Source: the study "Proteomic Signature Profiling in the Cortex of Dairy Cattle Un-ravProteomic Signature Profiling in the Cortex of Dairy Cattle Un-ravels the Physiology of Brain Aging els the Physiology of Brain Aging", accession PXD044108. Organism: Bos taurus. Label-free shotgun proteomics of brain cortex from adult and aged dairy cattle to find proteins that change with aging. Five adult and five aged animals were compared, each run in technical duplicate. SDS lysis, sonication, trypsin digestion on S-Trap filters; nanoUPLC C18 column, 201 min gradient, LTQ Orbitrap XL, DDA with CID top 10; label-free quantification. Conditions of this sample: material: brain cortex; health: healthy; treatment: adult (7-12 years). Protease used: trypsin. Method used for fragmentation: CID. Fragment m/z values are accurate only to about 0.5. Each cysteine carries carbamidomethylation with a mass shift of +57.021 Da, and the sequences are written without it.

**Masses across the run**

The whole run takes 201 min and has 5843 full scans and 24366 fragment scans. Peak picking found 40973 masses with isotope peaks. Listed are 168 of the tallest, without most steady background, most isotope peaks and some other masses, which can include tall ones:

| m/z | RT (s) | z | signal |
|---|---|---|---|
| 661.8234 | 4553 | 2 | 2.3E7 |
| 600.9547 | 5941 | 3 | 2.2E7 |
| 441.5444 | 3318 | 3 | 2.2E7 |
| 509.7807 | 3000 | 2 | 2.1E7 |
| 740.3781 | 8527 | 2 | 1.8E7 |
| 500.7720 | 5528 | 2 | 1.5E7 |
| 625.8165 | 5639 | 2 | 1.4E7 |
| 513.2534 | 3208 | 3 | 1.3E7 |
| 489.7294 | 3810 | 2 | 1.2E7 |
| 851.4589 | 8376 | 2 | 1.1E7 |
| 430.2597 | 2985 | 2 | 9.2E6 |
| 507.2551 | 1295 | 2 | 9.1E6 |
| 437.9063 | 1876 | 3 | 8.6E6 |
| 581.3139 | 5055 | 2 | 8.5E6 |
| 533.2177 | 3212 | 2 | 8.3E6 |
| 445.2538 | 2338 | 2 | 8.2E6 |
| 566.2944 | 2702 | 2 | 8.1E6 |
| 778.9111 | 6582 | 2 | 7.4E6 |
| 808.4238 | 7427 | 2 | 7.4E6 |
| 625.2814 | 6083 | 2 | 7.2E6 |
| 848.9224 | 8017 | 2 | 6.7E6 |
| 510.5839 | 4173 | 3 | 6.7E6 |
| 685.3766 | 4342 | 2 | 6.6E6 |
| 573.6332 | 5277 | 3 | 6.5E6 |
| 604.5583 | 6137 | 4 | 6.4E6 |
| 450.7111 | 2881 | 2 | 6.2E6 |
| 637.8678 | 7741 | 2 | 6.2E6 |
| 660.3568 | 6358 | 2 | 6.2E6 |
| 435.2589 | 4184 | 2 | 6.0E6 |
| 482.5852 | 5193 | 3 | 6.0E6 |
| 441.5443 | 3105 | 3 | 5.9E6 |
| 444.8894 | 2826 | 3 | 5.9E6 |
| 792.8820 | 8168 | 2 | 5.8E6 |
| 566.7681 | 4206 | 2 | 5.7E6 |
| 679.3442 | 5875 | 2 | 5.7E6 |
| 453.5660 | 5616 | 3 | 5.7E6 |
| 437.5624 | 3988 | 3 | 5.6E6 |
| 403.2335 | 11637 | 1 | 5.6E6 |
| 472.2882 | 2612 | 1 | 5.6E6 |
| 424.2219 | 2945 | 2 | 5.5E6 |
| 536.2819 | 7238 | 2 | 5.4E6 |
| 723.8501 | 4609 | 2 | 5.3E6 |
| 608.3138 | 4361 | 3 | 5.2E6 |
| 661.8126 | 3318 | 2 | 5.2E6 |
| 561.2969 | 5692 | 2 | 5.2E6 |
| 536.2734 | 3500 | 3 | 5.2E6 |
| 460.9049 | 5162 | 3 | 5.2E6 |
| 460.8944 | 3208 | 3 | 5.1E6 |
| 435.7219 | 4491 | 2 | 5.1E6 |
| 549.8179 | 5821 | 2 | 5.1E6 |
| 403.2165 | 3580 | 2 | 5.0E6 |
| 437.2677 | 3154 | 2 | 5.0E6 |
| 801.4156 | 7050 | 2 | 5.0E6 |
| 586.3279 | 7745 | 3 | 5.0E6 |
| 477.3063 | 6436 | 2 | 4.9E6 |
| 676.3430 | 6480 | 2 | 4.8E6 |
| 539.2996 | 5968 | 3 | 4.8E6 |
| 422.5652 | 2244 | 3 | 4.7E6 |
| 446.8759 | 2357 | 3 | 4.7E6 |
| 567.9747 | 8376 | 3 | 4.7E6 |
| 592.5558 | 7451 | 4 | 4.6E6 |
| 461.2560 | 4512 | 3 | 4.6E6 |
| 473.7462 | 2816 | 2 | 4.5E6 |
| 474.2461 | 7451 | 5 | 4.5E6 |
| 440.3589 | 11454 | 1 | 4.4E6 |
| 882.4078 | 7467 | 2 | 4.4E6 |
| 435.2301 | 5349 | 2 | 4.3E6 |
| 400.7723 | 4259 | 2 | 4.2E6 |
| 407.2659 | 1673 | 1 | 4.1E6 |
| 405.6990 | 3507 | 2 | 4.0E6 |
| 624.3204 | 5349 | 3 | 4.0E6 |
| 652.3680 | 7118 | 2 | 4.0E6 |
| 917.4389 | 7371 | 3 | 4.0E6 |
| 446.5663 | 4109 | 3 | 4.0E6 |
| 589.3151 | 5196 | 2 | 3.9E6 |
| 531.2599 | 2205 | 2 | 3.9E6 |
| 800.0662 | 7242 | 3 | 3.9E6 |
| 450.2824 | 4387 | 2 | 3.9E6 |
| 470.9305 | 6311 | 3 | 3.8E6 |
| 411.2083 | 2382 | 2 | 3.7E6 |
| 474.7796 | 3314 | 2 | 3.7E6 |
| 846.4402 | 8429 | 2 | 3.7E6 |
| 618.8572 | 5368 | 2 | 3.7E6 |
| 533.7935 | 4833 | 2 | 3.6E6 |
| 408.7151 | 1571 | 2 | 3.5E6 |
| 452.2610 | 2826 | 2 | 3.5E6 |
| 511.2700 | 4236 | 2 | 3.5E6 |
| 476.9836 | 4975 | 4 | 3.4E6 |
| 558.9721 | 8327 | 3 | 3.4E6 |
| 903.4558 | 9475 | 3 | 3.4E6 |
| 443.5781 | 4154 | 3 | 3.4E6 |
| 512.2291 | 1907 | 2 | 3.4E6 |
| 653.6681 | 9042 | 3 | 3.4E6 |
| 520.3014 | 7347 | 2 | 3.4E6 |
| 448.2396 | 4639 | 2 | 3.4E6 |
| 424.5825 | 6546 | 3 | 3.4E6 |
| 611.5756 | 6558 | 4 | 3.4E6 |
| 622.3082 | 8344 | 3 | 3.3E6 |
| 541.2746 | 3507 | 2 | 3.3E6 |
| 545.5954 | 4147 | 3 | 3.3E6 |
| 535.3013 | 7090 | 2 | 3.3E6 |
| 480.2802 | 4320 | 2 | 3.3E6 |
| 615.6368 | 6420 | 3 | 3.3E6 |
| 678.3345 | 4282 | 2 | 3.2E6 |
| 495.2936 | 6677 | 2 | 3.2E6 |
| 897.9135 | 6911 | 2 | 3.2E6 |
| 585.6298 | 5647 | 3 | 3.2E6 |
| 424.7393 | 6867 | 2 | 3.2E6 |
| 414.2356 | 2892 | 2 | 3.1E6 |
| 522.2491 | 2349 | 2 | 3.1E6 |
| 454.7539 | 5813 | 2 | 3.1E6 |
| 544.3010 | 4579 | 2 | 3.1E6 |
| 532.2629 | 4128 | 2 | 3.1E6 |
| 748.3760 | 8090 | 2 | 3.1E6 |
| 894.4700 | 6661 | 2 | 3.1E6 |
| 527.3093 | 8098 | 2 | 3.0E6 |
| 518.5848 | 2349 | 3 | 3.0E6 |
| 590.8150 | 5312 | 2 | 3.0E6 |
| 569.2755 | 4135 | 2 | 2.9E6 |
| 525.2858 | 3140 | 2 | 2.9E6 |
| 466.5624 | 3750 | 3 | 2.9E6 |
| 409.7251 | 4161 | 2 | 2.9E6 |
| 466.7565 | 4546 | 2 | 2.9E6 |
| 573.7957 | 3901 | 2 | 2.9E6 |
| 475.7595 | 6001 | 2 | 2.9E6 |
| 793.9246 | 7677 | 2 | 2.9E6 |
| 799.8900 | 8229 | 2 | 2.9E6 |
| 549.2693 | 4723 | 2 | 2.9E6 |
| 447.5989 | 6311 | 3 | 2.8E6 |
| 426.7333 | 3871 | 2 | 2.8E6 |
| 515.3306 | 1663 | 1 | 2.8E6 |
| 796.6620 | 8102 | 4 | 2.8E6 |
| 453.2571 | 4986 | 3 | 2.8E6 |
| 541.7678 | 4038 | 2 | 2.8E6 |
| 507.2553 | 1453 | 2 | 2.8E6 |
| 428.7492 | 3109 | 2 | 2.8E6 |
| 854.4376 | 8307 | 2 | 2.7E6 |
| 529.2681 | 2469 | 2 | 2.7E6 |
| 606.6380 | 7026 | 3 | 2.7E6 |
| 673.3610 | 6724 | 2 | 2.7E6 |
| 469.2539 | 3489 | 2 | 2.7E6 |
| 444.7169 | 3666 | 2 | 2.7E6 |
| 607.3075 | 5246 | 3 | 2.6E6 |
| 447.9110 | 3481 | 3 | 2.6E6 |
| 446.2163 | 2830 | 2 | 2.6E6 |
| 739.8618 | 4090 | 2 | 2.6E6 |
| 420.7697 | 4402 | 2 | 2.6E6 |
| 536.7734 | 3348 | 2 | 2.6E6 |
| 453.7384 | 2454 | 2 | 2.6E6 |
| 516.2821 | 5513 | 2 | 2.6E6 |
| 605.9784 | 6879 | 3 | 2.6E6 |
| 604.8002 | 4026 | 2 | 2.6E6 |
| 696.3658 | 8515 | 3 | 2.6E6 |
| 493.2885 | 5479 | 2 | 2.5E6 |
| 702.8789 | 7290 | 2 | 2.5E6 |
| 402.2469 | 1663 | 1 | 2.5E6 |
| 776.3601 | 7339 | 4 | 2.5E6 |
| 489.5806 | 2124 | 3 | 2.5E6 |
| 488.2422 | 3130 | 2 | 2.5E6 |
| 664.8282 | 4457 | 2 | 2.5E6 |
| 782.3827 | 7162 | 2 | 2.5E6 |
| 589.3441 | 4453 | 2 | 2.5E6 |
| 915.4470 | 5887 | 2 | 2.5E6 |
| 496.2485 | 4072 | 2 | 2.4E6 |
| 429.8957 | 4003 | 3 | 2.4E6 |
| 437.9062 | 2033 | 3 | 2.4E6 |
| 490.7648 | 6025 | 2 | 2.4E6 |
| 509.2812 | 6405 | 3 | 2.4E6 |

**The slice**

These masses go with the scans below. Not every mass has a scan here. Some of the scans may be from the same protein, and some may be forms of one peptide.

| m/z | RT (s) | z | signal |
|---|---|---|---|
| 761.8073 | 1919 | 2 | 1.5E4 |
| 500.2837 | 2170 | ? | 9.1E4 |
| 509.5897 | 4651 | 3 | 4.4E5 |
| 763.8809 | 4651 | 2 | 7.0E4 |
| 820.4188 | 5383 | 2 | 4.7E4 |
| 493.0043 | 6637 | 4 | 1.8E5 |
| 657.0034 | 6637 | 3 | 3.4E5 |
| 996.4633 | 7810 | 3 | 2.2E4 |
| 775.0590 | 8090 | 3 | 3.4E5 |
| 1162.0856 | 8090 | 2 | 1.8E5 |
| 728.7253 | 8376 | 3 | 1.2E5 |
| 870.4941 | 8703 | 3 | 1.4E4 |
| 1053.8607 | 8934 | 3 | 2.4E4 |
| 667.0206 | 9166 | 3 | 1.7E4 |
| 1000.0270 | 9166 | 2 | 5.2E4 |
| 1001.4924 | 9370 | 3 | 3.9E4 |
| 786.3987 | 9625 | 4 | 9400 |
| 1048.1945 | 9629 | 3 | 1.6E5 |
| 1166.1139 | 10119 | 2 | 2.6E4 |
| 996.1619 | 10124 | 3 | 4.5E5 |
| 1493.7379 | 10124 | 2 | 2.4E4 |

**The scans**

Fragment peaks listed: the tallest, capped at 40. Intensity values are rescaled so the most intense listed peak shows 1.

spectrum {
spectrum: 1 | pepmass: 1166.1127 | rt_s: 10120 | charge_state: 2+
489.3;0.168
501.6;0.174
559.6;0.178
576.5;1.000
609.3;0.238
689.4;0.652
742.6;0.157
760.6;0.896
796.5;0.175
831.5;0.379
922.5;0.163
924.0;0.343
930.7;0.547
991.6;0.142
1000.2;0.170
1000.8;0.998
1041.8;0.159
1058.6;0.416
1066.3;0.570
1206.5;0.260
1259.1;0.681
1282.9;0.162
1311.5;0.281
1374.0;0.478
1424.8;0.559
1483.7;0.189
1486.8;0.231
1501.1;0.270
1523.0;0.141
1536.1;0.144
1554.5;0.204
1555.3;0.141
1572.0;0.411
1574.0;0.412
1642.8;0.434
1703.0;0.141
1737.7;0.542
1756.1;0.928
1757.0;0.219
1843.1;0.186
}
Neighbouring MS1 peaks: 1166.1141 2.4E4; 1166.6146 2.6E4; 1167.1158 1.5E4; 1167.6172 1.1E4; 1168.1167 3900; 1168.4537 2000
Call: SLMPSLESLDLSQVAAISNDLK (prob. 99%)
Source protein: Neurofilament light polypeptide (NEFL, P02548)
Interpreted peaks:
ion	m/z
y4	489.3
y5	576.5
y6	689.4
y7-H2O	742.6
y7	760.6
y8	831.5
y9	930.7
y19-H2O 2+	991.6
y19 2+	1000.8
y10-NH3	1041.8
y10	1058.6
y20 2+	1066.3
y12	1259.1
y13	1374.0
b14-NH3	1483.7
y14	1486.8
b14	1501.1
b15	1572.0
y15	1574.0
b16	1642.8
y16	1703.0
b17	1756.1
b17 iso1	1757.0
b18	1843.1

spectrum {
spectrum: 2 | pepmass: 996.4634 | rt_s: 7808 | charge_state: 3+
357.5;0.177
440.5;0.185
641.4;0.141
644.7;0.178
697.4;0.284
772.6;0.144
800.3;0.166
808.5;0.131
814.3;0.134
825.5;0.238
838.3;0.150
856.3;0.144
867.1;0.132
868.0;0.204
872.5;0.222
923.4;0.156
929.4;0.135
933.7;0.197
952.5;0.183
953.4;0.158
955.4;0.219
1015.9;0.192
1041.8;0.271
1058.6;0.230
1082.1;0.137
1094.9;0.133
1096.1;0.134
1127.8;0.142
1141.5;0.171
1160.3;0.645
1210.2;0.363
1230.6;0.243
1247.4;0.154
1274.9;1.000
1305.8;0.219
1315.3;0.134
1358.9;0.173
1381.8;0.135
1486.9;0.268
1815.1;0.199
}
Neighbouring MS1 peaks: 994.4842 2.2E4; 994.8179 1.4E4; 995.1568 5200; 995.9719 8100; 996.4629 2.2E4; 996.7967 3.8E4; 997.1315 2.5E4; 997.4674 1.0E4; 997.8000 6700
Call: DQGEAGLEEEPFALGAEASNFQQEPAPR (prob. 90%)
Source protein: Synaptopodin (SYNPO, E1BA93)
Interpreted peaks:
ion	m/z
y4	440.5
y6	697.4
b15 2+ or a8	772.6
b8	800.3
y7	825.5
b17 2+	872.5
b9	929.4
b10	1058.6
b21 2+	1082.1
y20 2+	1094.9
b23 2+	1210.2
b24 2+	1274.9
b26 2+	1358.9
b14	1486.9
b18 or y17-H2O	1815.1

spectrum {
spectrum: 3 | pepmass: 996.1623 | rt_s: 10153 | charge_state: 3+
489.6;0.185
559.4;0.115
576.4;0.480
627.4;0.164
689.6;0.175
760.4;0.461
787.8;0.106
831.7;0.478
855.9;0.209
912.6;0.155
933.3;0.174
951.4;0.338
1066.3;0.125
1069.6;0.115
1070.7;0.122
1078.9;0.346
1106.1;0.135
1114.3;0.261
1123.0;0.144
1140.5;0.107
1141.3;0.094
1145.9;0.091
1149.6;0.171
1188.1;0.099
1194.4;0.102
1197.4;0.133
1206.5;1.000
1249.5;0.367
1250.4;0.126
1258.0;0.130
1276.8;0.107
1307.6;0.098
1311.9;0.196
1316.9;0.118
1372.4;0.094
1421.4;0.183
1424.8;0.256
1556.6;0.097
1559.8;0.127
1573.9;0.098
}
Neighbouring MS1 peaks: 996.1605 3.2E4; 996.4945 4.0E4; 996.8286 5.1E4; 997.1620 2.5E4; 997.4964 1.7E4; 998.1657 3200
Compared with scan 1, this peptide measures about 655.25 Da heavier. Recurring here: scan 1's y4, y5, y6, y7, y8, y15 and y20 2+.
Call: SYSSSSGSLMPSLESLDLSQVAAISNDLK (prob. 90%)
Source protein: Neurofilament light polypeptide (NEFL, P02548)
Interpreted peaks:
ion	m/z
y4	489.6
y5-NH3	559.4
y5	576.4
y6	689.6
y7	760.4
y15 2+	787.8
y8	831.7
b17-H2O 2+	855.9
y9-H2O or b18-H2O 2+	912.6
y20 2+	1066.3
b21-H2O 2+	1069.6
b21 2+	1078.9
b22 2+	1114.3
y21 2+	1123.0
y11	1145.9
b23 2+	1149.6
b24-H2O 2+	1197.4
b24 2+	1206.5
b25 2+	1249.5
y15	1573.9

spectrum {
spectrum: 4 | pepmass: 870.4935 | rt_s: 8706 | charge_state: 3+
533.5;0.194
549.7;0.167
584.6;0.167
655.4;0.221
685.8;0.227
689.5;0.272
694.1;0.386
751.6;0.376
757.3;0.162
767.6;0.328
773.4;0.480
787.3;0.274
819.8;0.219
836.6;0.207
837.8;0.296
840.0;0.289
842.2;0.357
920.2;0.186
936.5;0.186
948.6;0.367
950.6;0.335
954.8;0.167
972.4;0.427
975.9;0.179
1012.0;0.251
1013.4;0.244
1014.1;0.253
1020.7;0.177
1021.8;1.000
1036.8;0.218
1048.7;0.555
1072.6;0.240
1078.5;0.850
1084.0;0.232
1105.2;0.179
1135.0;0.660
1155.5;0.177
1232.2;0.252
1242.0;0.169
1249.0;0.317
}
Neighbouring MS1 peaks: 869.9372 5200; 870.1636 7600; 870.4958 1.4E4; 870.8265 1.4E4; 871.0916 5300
Call: LNIIIVAEGAIDTQNKPITSEQIK as its M+1 isotope (prob. 45%); LNIIIVAEGAIDTQN(+0.98)KPITSEQIK (prob. 20%); LNIIIVAEGAIDTQNKPITSEQ(+0.98)IK (prob. 10%); LNIIIVAEGAIDTQ(+0.98)NKPITSEQIK (prob. 10%)
Source protein: ATP-dependent 6-phosphofructokinase (PFKP, E1BCW3)
Interpreted peaks, taking the likeliest candidate:
ion	m/z
y12 2+	694.1
y13 2+	751.6
y17 2+	936.5
y18 2+	972.4
y19 2+	1021.8
y20 2+	1078.5
y21 2+	1135.0

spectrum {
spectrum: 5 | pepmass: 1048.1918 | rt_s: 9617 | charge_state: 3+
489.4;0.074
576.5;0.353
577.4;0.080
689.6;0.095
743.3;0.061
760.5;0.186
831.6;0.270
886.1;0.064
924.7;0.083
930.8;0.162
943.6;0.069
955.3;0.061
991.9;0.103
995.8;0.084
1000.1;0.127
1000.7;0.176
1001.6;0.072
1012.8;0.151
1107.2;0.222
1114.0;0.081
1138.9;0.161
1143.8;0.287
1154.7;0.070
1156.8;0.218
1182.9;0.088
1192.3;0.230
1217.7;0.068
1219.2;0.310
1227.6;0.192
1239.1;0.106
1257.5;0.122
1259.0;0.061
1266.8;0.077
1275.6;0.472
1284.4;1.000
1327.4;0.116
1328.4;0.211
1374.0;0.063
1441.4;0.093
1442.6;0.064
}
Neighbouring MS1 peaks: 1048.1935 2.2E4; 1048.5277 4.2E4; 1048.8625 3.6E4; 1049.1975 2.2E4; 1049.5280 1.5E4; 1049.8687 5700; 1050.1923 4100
Compared with scan 3, the neutral mass is about 156.09 Da heavier. Recurring here: that scan's y4, y5, y6, y7 and y8. Shifted by that mass, divided by the ion's charge: that scan's b21 2+ to 1156.8 (b22 2+ here), b22 2+ to 1192.3 (b23 2+ here), b23 2+ to 1227.6 (b24 2+ here), b24 2+ to 1284.4 (b25 2+ here).
Call: RSYSSSSGSLMPSLESLDLSQVAAISNDLK (prob. 90%)
Source protein: Neurofilament light polypeptide (NEFL, P02548)
Interpreted peaks:
ion	m/z
y4	489.4
y5	576.5
y5 iso1	577.4
y6	689.6
y7	760.5
y8	831.6
y9	930.8
y19 2+	1000.7
b10	1012.8
b21 2+	1107.2
b11	1143.8
b22 2+	1156.8
b23 2+	1192.3
b24 2+	1227.6
y12	1259.0
b25-H2O 2+	1275.6
b25 2+	1284.4
y13	1374.0
y28-H2O 2+	1441.4

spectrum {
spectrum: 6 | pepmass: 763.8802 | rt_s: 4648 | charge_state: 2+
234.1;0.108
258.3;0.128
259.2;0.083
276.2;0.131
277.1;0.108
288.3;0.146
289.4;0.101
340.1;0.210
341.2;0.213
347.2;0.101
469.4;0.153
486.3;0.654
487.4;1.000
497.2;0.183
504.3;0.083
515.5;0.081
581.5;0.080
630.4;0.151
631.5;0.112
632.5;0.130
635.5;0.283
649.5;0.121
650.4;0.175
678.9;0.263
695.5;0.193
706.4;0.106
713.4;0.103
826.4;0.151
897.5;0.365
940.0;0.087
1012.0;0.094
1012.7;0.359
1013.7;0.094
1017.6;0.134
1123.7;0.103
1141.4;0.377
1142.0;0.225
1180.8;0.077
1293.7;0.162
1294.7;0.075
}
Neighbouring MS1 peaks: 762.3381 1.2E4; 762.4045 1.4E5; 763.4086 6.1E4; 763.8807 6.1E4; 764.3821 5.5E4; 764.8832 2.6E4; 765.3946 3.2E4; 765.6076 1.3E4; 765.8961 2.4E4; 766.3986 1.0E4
Call: GLSKEDAMNAYISK (prob. 99%)
Source protein: Acyl-CoA-binding domain-containing protein 7 (ACBD7, Q3SZF0)
Interpreted peaks:
ion	m/z
b3	258.3
a5	487.4
b5	515.5
y5	581.5
b6	630.4
y11 2+	635.5
y12 2+	678.9
y6	695.5
y7	826.4
y8	897.5
y9	1012.7
y9 iso1	1013.7
b10	1017.6
y10	1141.4
b11	1180.8
b12	1293.7
b12 iso1	1294.7

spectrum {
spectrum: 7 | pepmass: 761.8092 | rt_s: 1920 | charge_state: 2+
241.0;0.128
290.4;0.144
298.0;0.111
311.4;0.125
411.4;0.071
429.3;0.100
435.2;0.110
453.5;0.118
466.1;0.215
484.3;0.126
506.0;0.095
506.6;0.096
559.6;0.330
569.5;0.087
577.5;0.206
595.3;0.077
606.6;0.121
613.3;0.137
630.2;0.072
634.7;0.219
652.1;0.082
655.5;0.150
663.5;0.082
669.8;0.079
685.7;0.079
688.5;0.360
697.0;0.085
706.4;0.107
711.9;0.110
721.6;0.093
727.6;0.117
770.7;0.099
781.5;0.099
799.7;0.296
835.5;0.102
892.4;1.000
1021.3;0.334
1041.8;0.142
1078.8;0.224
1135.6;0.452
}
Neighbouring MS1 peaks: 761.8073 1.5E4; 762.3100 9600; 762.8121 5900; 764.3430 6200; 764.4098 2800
Call: EEEGGEGEEAEETK (prob. 99%)
Source protein: Neurofilament light polypeptide (NEFL, P02548)
Interpreted peaks:
ion	m/z
b5-H2O	484.3
y4	506.6
y5	577.5
b6-H2O	613.3
b7	688.5
y6	706.4
y7	835.5
y8	892.4
y9	1021.3
y10	1078.8
y11	1135.6

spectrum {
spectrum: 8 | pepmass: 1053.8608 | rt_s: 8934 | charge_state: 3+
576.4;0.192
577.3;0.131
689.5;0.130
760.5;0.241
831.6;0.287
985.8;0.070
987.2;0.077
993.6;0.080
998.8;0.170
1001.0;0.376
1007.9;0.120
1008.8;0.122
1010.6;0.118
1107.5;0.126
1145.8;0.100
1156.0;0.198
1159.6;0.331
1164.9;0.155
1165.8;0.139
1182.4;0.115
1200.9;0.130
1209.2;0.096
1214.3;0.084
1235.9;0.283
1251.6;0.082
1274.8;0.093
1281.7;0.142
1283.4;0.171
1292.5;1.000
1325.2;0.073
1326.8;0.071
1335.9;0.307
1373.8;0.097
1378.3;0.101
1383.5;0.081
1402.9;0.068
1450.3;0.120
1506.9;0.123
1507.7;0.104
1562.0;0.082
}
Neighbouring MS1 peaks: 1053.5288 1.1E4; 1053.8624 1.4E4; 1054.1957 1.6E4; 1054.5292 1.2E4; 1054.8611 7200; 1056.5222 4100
Call: RSYSSSSGSLM(+15.99)PSLESLDLSQVAAISNDLK as its M+1 isotope (prob. 85%)
Source protein: Neurofilament light polypeptide (NEFL, P02548)
Interpreted peaks:
ion	m/z
y5	576.4
y6	689.5
y7	760.5
y8	831.6
b19-H2O 2+	998.8
y19 2+	1001.0
b19 2+	1007.9
y11	1145.8
b11	1159.6
b22 2+	1164.9
b24 2+	1235.9
b25-H2O 2+	1283.4
b25 2+	1292.5
b26 2+	1335.9
y13	1373.8
b28 2+	1450.3
b29 2+	1506.9

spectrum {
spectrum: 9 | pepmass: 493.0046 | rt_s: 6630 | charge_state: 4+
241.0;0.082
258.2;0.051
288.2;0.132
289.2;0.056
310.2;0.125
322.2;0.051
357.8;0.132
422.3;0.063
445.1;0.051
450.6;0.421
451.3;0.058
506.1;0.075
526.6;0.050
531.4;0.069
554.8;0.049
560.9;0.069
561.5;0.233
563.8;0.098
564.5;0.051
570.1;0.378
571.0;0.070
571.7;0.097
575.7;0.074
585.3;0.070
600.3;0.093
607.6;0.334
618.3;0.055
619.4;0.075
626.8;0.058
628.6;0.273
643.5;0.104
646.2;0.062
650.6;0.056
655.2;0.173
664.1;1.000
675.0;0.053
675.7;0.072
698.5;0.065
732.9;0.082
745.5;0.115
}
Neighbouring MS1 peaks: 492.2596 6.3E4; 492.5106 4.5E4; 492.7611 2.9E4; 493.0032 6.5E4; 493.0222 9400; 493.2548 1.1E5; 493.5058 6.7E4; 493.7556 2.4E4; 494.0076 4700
Call: TRPDDEELKELYGLYK (prob. 99%)
Source protein: Acyl-CoA-binding domain-containing protein 7 (ACBD7, Q3SZF0)
Interpreted peaks:
ion	m/z
y4 2+	241.0
b2	258.2
y2	310.2
b6 2+	357.8
y9 2+	563.8
y14 3+	571.7
b5	585.3
b10 2+	607.6
y10 2+	628.6
y5	643.5
b11 2+	664.1
b12 2+	745.5

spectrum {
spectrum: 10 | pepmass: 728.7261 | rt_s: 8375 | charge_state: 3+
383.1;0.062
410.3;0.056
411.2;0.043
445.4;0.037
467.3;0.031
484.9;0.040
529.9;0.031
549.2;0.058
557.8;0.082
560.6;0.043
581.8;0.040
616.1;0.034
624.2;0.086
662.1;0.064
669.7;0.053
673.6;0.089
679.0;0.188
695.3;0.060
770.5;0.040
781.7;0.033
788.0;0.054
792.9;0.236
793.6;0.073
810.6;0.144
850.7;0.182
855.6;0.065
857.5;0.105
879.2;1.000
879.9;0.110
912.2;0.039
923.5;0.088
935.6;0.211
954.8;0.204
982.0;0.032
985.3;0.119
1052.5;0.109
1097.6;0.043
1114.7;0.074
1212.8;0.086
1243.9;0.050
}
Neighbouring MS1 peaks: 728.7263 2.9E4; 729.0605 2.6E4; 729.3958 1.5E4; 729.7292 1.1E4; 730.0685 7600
Call: QSVIGDIDIECPALLDLKGK (prob. 99%)
Source protein: Acyl-CoA-binding domain-containing protein 7 (ACBD7, Q3SZF0)
Interpreted peaks:
ion	m/z
b4-H2O	410.3
y4	445.4
b5-H2O	467.3
y10 2+	557.8
y5	560.6
b11 2+	616.1
y17 3+	624.2
y6	673.6
y12 2+	679.0
y14 2+	792.9
b8-H2O	810.6
y15 2+	850.7
y8	857.5
y16 2+	879.2
b9-H2O	923.5
y17 2+	935.6
y9	954.8
y18 2+	985.3
b10-H2O	1052.5
y10-NH3	1097.6
y10	1114.7
b11-H2O	1212.8
y11	1243.9

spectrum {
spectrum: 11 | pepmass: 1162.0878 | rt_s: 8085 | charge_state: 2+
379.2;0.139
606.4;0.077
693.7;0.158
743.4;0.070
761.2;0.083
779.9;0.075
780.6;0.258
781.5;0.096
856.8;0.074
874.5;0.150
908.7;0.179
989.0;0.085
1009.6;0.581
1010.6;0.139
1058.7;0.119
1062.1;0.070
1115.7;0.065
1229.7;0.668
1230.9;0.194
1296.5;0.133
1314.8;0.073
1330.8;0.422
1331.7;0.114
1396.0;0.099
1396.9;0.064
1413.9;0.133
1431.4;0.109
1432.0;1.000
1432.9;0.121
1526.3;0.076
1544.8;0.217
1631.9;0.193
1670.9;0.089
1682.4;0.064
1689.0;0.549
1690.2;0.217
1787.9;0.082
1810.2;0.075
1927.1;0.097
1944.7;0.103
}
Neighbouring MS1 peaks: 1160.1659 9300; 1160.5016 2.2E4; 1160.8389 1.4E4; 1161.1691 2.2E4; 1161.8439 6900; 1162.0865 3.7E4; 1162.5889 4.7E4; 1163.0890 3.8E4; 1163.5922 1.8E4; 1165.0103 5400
Call: LSFTSVGSLTTGYTQSSQVFGR (prob. 99%)
Source protein: Neurofilament light polypeptide (NEFL, P02548)
Interpreted peaks:
ion	m/z
y3	379.2
y5	606.4
y6	693.7
y7	780.6
y7 iso1	781.5
b9-H2O	874.5
y8	908.7
y9	1009.6
y9 iso1	1010.6
y20 2+	1062.1
y11	1229.7
y11 iso1	1230.9
b13	1314.8
y12	1330.8
y12 iso1	1331.7
y13-H2O	1413.9
y13	1432.0
y13 iso1	1432.9
y14	1544.8
y15	1631.9
y16-H2O	1670.9
y16	1689.0
y16 iso1	1690.2
y17	1787.9
b19-H2O	1927.1

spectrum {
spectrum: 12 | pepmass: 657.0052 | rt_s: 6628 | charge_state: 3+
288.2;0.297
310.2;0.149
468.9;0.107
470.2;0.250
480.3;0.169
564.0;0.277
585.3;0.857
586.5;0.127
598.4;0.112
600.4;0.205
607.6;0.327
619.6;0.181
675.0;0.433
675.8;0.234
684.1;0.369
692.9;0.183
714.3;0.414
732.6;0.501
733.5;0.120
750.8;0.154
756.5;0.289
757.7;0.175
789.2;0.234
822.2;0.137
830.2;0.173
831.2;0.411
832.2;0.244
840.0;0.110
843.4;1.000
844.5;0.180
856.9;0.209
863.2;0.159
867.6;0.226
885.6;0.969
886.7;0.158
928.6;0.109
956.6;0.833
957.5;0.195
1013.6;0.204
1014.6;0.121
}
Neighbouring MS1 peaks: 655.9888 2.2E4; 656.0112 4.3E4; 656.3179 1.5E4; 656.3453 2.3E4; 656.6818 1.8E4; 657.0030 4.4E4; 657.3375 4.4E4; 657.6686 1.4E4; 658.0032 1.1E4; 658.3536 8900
Same neutral mass as scan 9, in a different charge state and at about the same time. The peaks in common include scan 9's b5, b10 2+, y2 and y9 2+.
Call: TRPDDEELKELYGLYK (prob. 99%)
Source protein: Acyl-CoA-binding domain-containing protein 7 (ACBD7, Q3SZF0)
Interpreted peaks:
ion	m/z
y2	310.2
y4	480.3
y9 2+	564.0
b5	585.3
b5 iso1	586.5
b10-H2O 2+	598.4
b10 2+	607.6
y11-H2O 2+	684.1
y11 2+	692.9
b6	714.3
y12 2+	750.8
y6	756.5
y6 iso1	757.7
b7	843.4
b7 iso1	844.5
y14 2+	856.9
y7-H2O	867.6
y7	885.6
y7 iso1	886.7
b8	956.6
b8 iso1	957.5
y8	1013.6
y8 iso1	1014.6

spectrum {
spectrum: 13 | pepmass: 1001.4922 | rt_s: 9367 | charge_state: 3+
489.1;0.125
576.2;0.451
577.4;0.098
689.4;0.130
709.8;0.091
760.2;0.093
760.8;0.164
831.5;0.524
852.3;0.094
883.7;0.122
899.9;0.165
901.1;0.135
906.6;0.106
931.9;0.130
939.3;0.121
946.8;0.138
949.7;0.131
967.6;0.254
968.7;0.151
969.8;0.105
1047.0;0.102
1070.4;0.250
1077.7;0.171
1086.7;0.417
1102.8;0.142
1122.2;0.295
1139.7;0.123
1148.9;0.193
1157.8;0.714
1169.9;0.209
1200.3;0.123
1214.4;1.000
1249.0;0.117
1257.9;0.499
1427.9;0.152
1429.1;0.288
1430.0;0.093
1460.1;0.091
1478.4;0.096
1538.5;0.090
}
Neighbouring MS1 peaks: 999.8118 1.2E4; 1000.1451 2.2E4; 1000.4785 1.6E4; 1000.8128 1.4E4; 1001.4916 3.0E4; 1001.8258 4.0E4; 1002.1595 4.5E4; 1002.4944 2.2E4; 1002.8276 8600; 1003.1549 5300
Against scan 3, this peptide measures about 15.99 Da heavier. The peaks in common include that scan's y5, y6, y7 and y8. Shifted by that mass, divided by the ion's charge: scan 3's b21 2+ to 1086.7, b23 2+ to 1157.8, b24 2+ to 1214.4, b25 2+ to 1257.9.
Call: SYSSSSGSLM(+15.99)PSLESLDLSQVAAISNDLK (prob. 90%)
Source protein: Neurofilament light polypeptide (NEFL, P02548)
Interpreted peaks:
ion	m/z
y4	489.1
y5	576.2
y6	689.4
y7	760.2
y8	831.5
y16 2+	852.3
b21-H2O 2+	1077.7
b21 2+	1086.7
b23 2+	1157.8
b24 2+	1214.4
b25 2+	1257.9
b28 2+	1429.1

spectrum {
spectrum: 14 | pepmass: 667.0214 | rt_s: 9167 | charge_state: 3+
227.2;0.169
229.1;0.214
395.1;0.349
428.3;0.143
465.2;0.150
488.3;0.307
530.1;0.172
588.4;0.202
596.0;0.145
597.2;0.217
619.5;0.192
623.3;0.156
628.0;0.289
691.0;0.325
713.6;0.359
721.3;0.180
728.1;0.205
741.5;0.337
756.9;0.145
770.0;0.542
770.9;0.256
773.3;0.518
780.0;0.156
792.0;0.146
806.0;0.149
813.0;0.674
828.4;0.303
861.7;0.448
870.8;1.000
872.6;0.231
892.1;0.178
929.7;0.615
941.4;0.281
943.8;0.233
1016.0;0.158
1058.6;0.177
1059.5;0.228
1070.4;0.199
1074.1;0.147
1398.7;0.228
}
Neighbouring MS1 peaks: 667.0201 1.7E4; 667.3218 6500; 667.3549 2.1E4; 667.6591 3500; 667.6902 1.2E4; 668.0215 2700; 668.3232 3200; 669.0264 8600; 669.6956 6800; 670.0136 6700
Relative to scan 10, the neutral mass is about 185.11 Da lighter. Shifted by that mass, divided by the ion's charge: scan 10's y6 to 488.3 (y4 here), y10 to 929.7 (y8 here), y10 2+ to 465.2 (y8 2+ here), y11 to 1058.6 (y9 here).
Call: QSVIGDIDIECPALLDLK (prob. 90%)
Source protein: Acyl-CoA-binding domain-containing protein 7 (ACBD7, Q3SZF0)
Interpreted peaks:
ion	m/z
b4	428.3
y8 2+	465.2
y4	488.3
y9 2+	530.1
b13-H2O 2+	691.0
b7	713.6
b15 2+	813.0
b8	828.4
b16-H2O 2+	861.7
b16 2+	870.8
y8	929.7
b9	941.4
y9	1058.6
b10	1070.4
b13	1398.7

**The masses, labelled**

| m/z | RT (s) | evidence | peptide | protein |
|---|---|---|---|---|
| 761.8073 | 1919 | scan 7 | EEEGGEGEEAEETK | NEFL |
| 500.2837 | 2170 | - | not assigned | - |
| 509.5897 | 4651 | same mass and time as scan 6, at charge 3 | GLSKEDAMNAYISK | ACBD7 |
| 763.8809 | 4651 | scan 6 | GLSKEDAMNAYISK | ACBD7 |
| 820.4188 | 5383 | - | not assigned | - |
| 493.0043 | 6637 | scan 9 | TRPDDEELKELYGLYK | ACBD7 |
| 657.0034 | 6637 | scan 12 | TRPDDEELKELYGLYK | ACBD7 |
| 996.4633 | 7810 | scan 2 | DQGEAGLEEEPFALGAEASNFQQEPAPR | SYNPO |
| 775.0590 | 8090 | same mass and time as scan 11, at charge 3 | LSFTSVGSLTTGYTQSSQVFGR | NEFL |
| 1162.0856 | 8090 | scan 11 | LSFTSVGSLTTGYTQSSQVFGR | NEFL |
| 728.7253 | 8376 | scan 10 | QSVIGDIDIECPALLDLKGK | ACBD7 |
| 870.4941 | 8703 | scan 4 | LNIIIVAEGAIDTQNKPITSEQIK as its M+1 isotope (modification uncertain) | PFKP |
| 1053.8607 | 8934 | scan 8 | RSYSSSSGSLM(+15.99)PSLESLDLSQVAAISNDLK as its M+1 isotope | NEFL |
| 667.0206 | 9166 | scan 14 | QSVIGDIDIECPALLDLK | ACBD7 |
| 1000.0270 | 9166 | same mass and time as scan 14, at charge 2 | QSVIGDIDIECPALLDLK | ACBD7 |
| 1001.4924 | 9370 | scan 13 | SYSSSSGSLM(+15.99)PSLESLDLSQVAAISNDLK | NEFL |
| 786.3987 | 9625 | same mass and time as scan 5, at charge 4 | RSYSSSSGSLMPSLESLDLSQVAAISNDLK | NEFL |
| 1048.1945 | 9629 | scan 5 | RSYSSSSGSLMPSLESLDLSQVAAISNDLK | NEFL |
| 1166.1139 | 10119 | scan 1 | SLMPSLESLDLSQVAAISNDLK | NEFL |
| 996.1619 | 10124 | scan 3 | SYSSSSGSLMPSLESLDLSQVAAISNDLK | NEFL |
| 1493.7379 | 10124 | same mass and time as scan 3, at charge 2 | SYSSSSGSLMPSLESLDLSQVAAISNDLK | NEFL |

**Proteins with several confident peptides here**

- Scans 1, 3, 5, 7, 8, 11 and 13: 5 peptides of Neurofilament light polypeptide (NEFL, P02548). These scans cover residues 55-84, 401-422 and 520-533 of its 555 residues.
- Scans 6, 9, 10, 12 and 14: 4 peptides of Acyl-CoA-binding domain-containing protein 7 (ACBD7, Q3SZF0). These scans cover residues 19-54 and 65-78 of its 88 residues.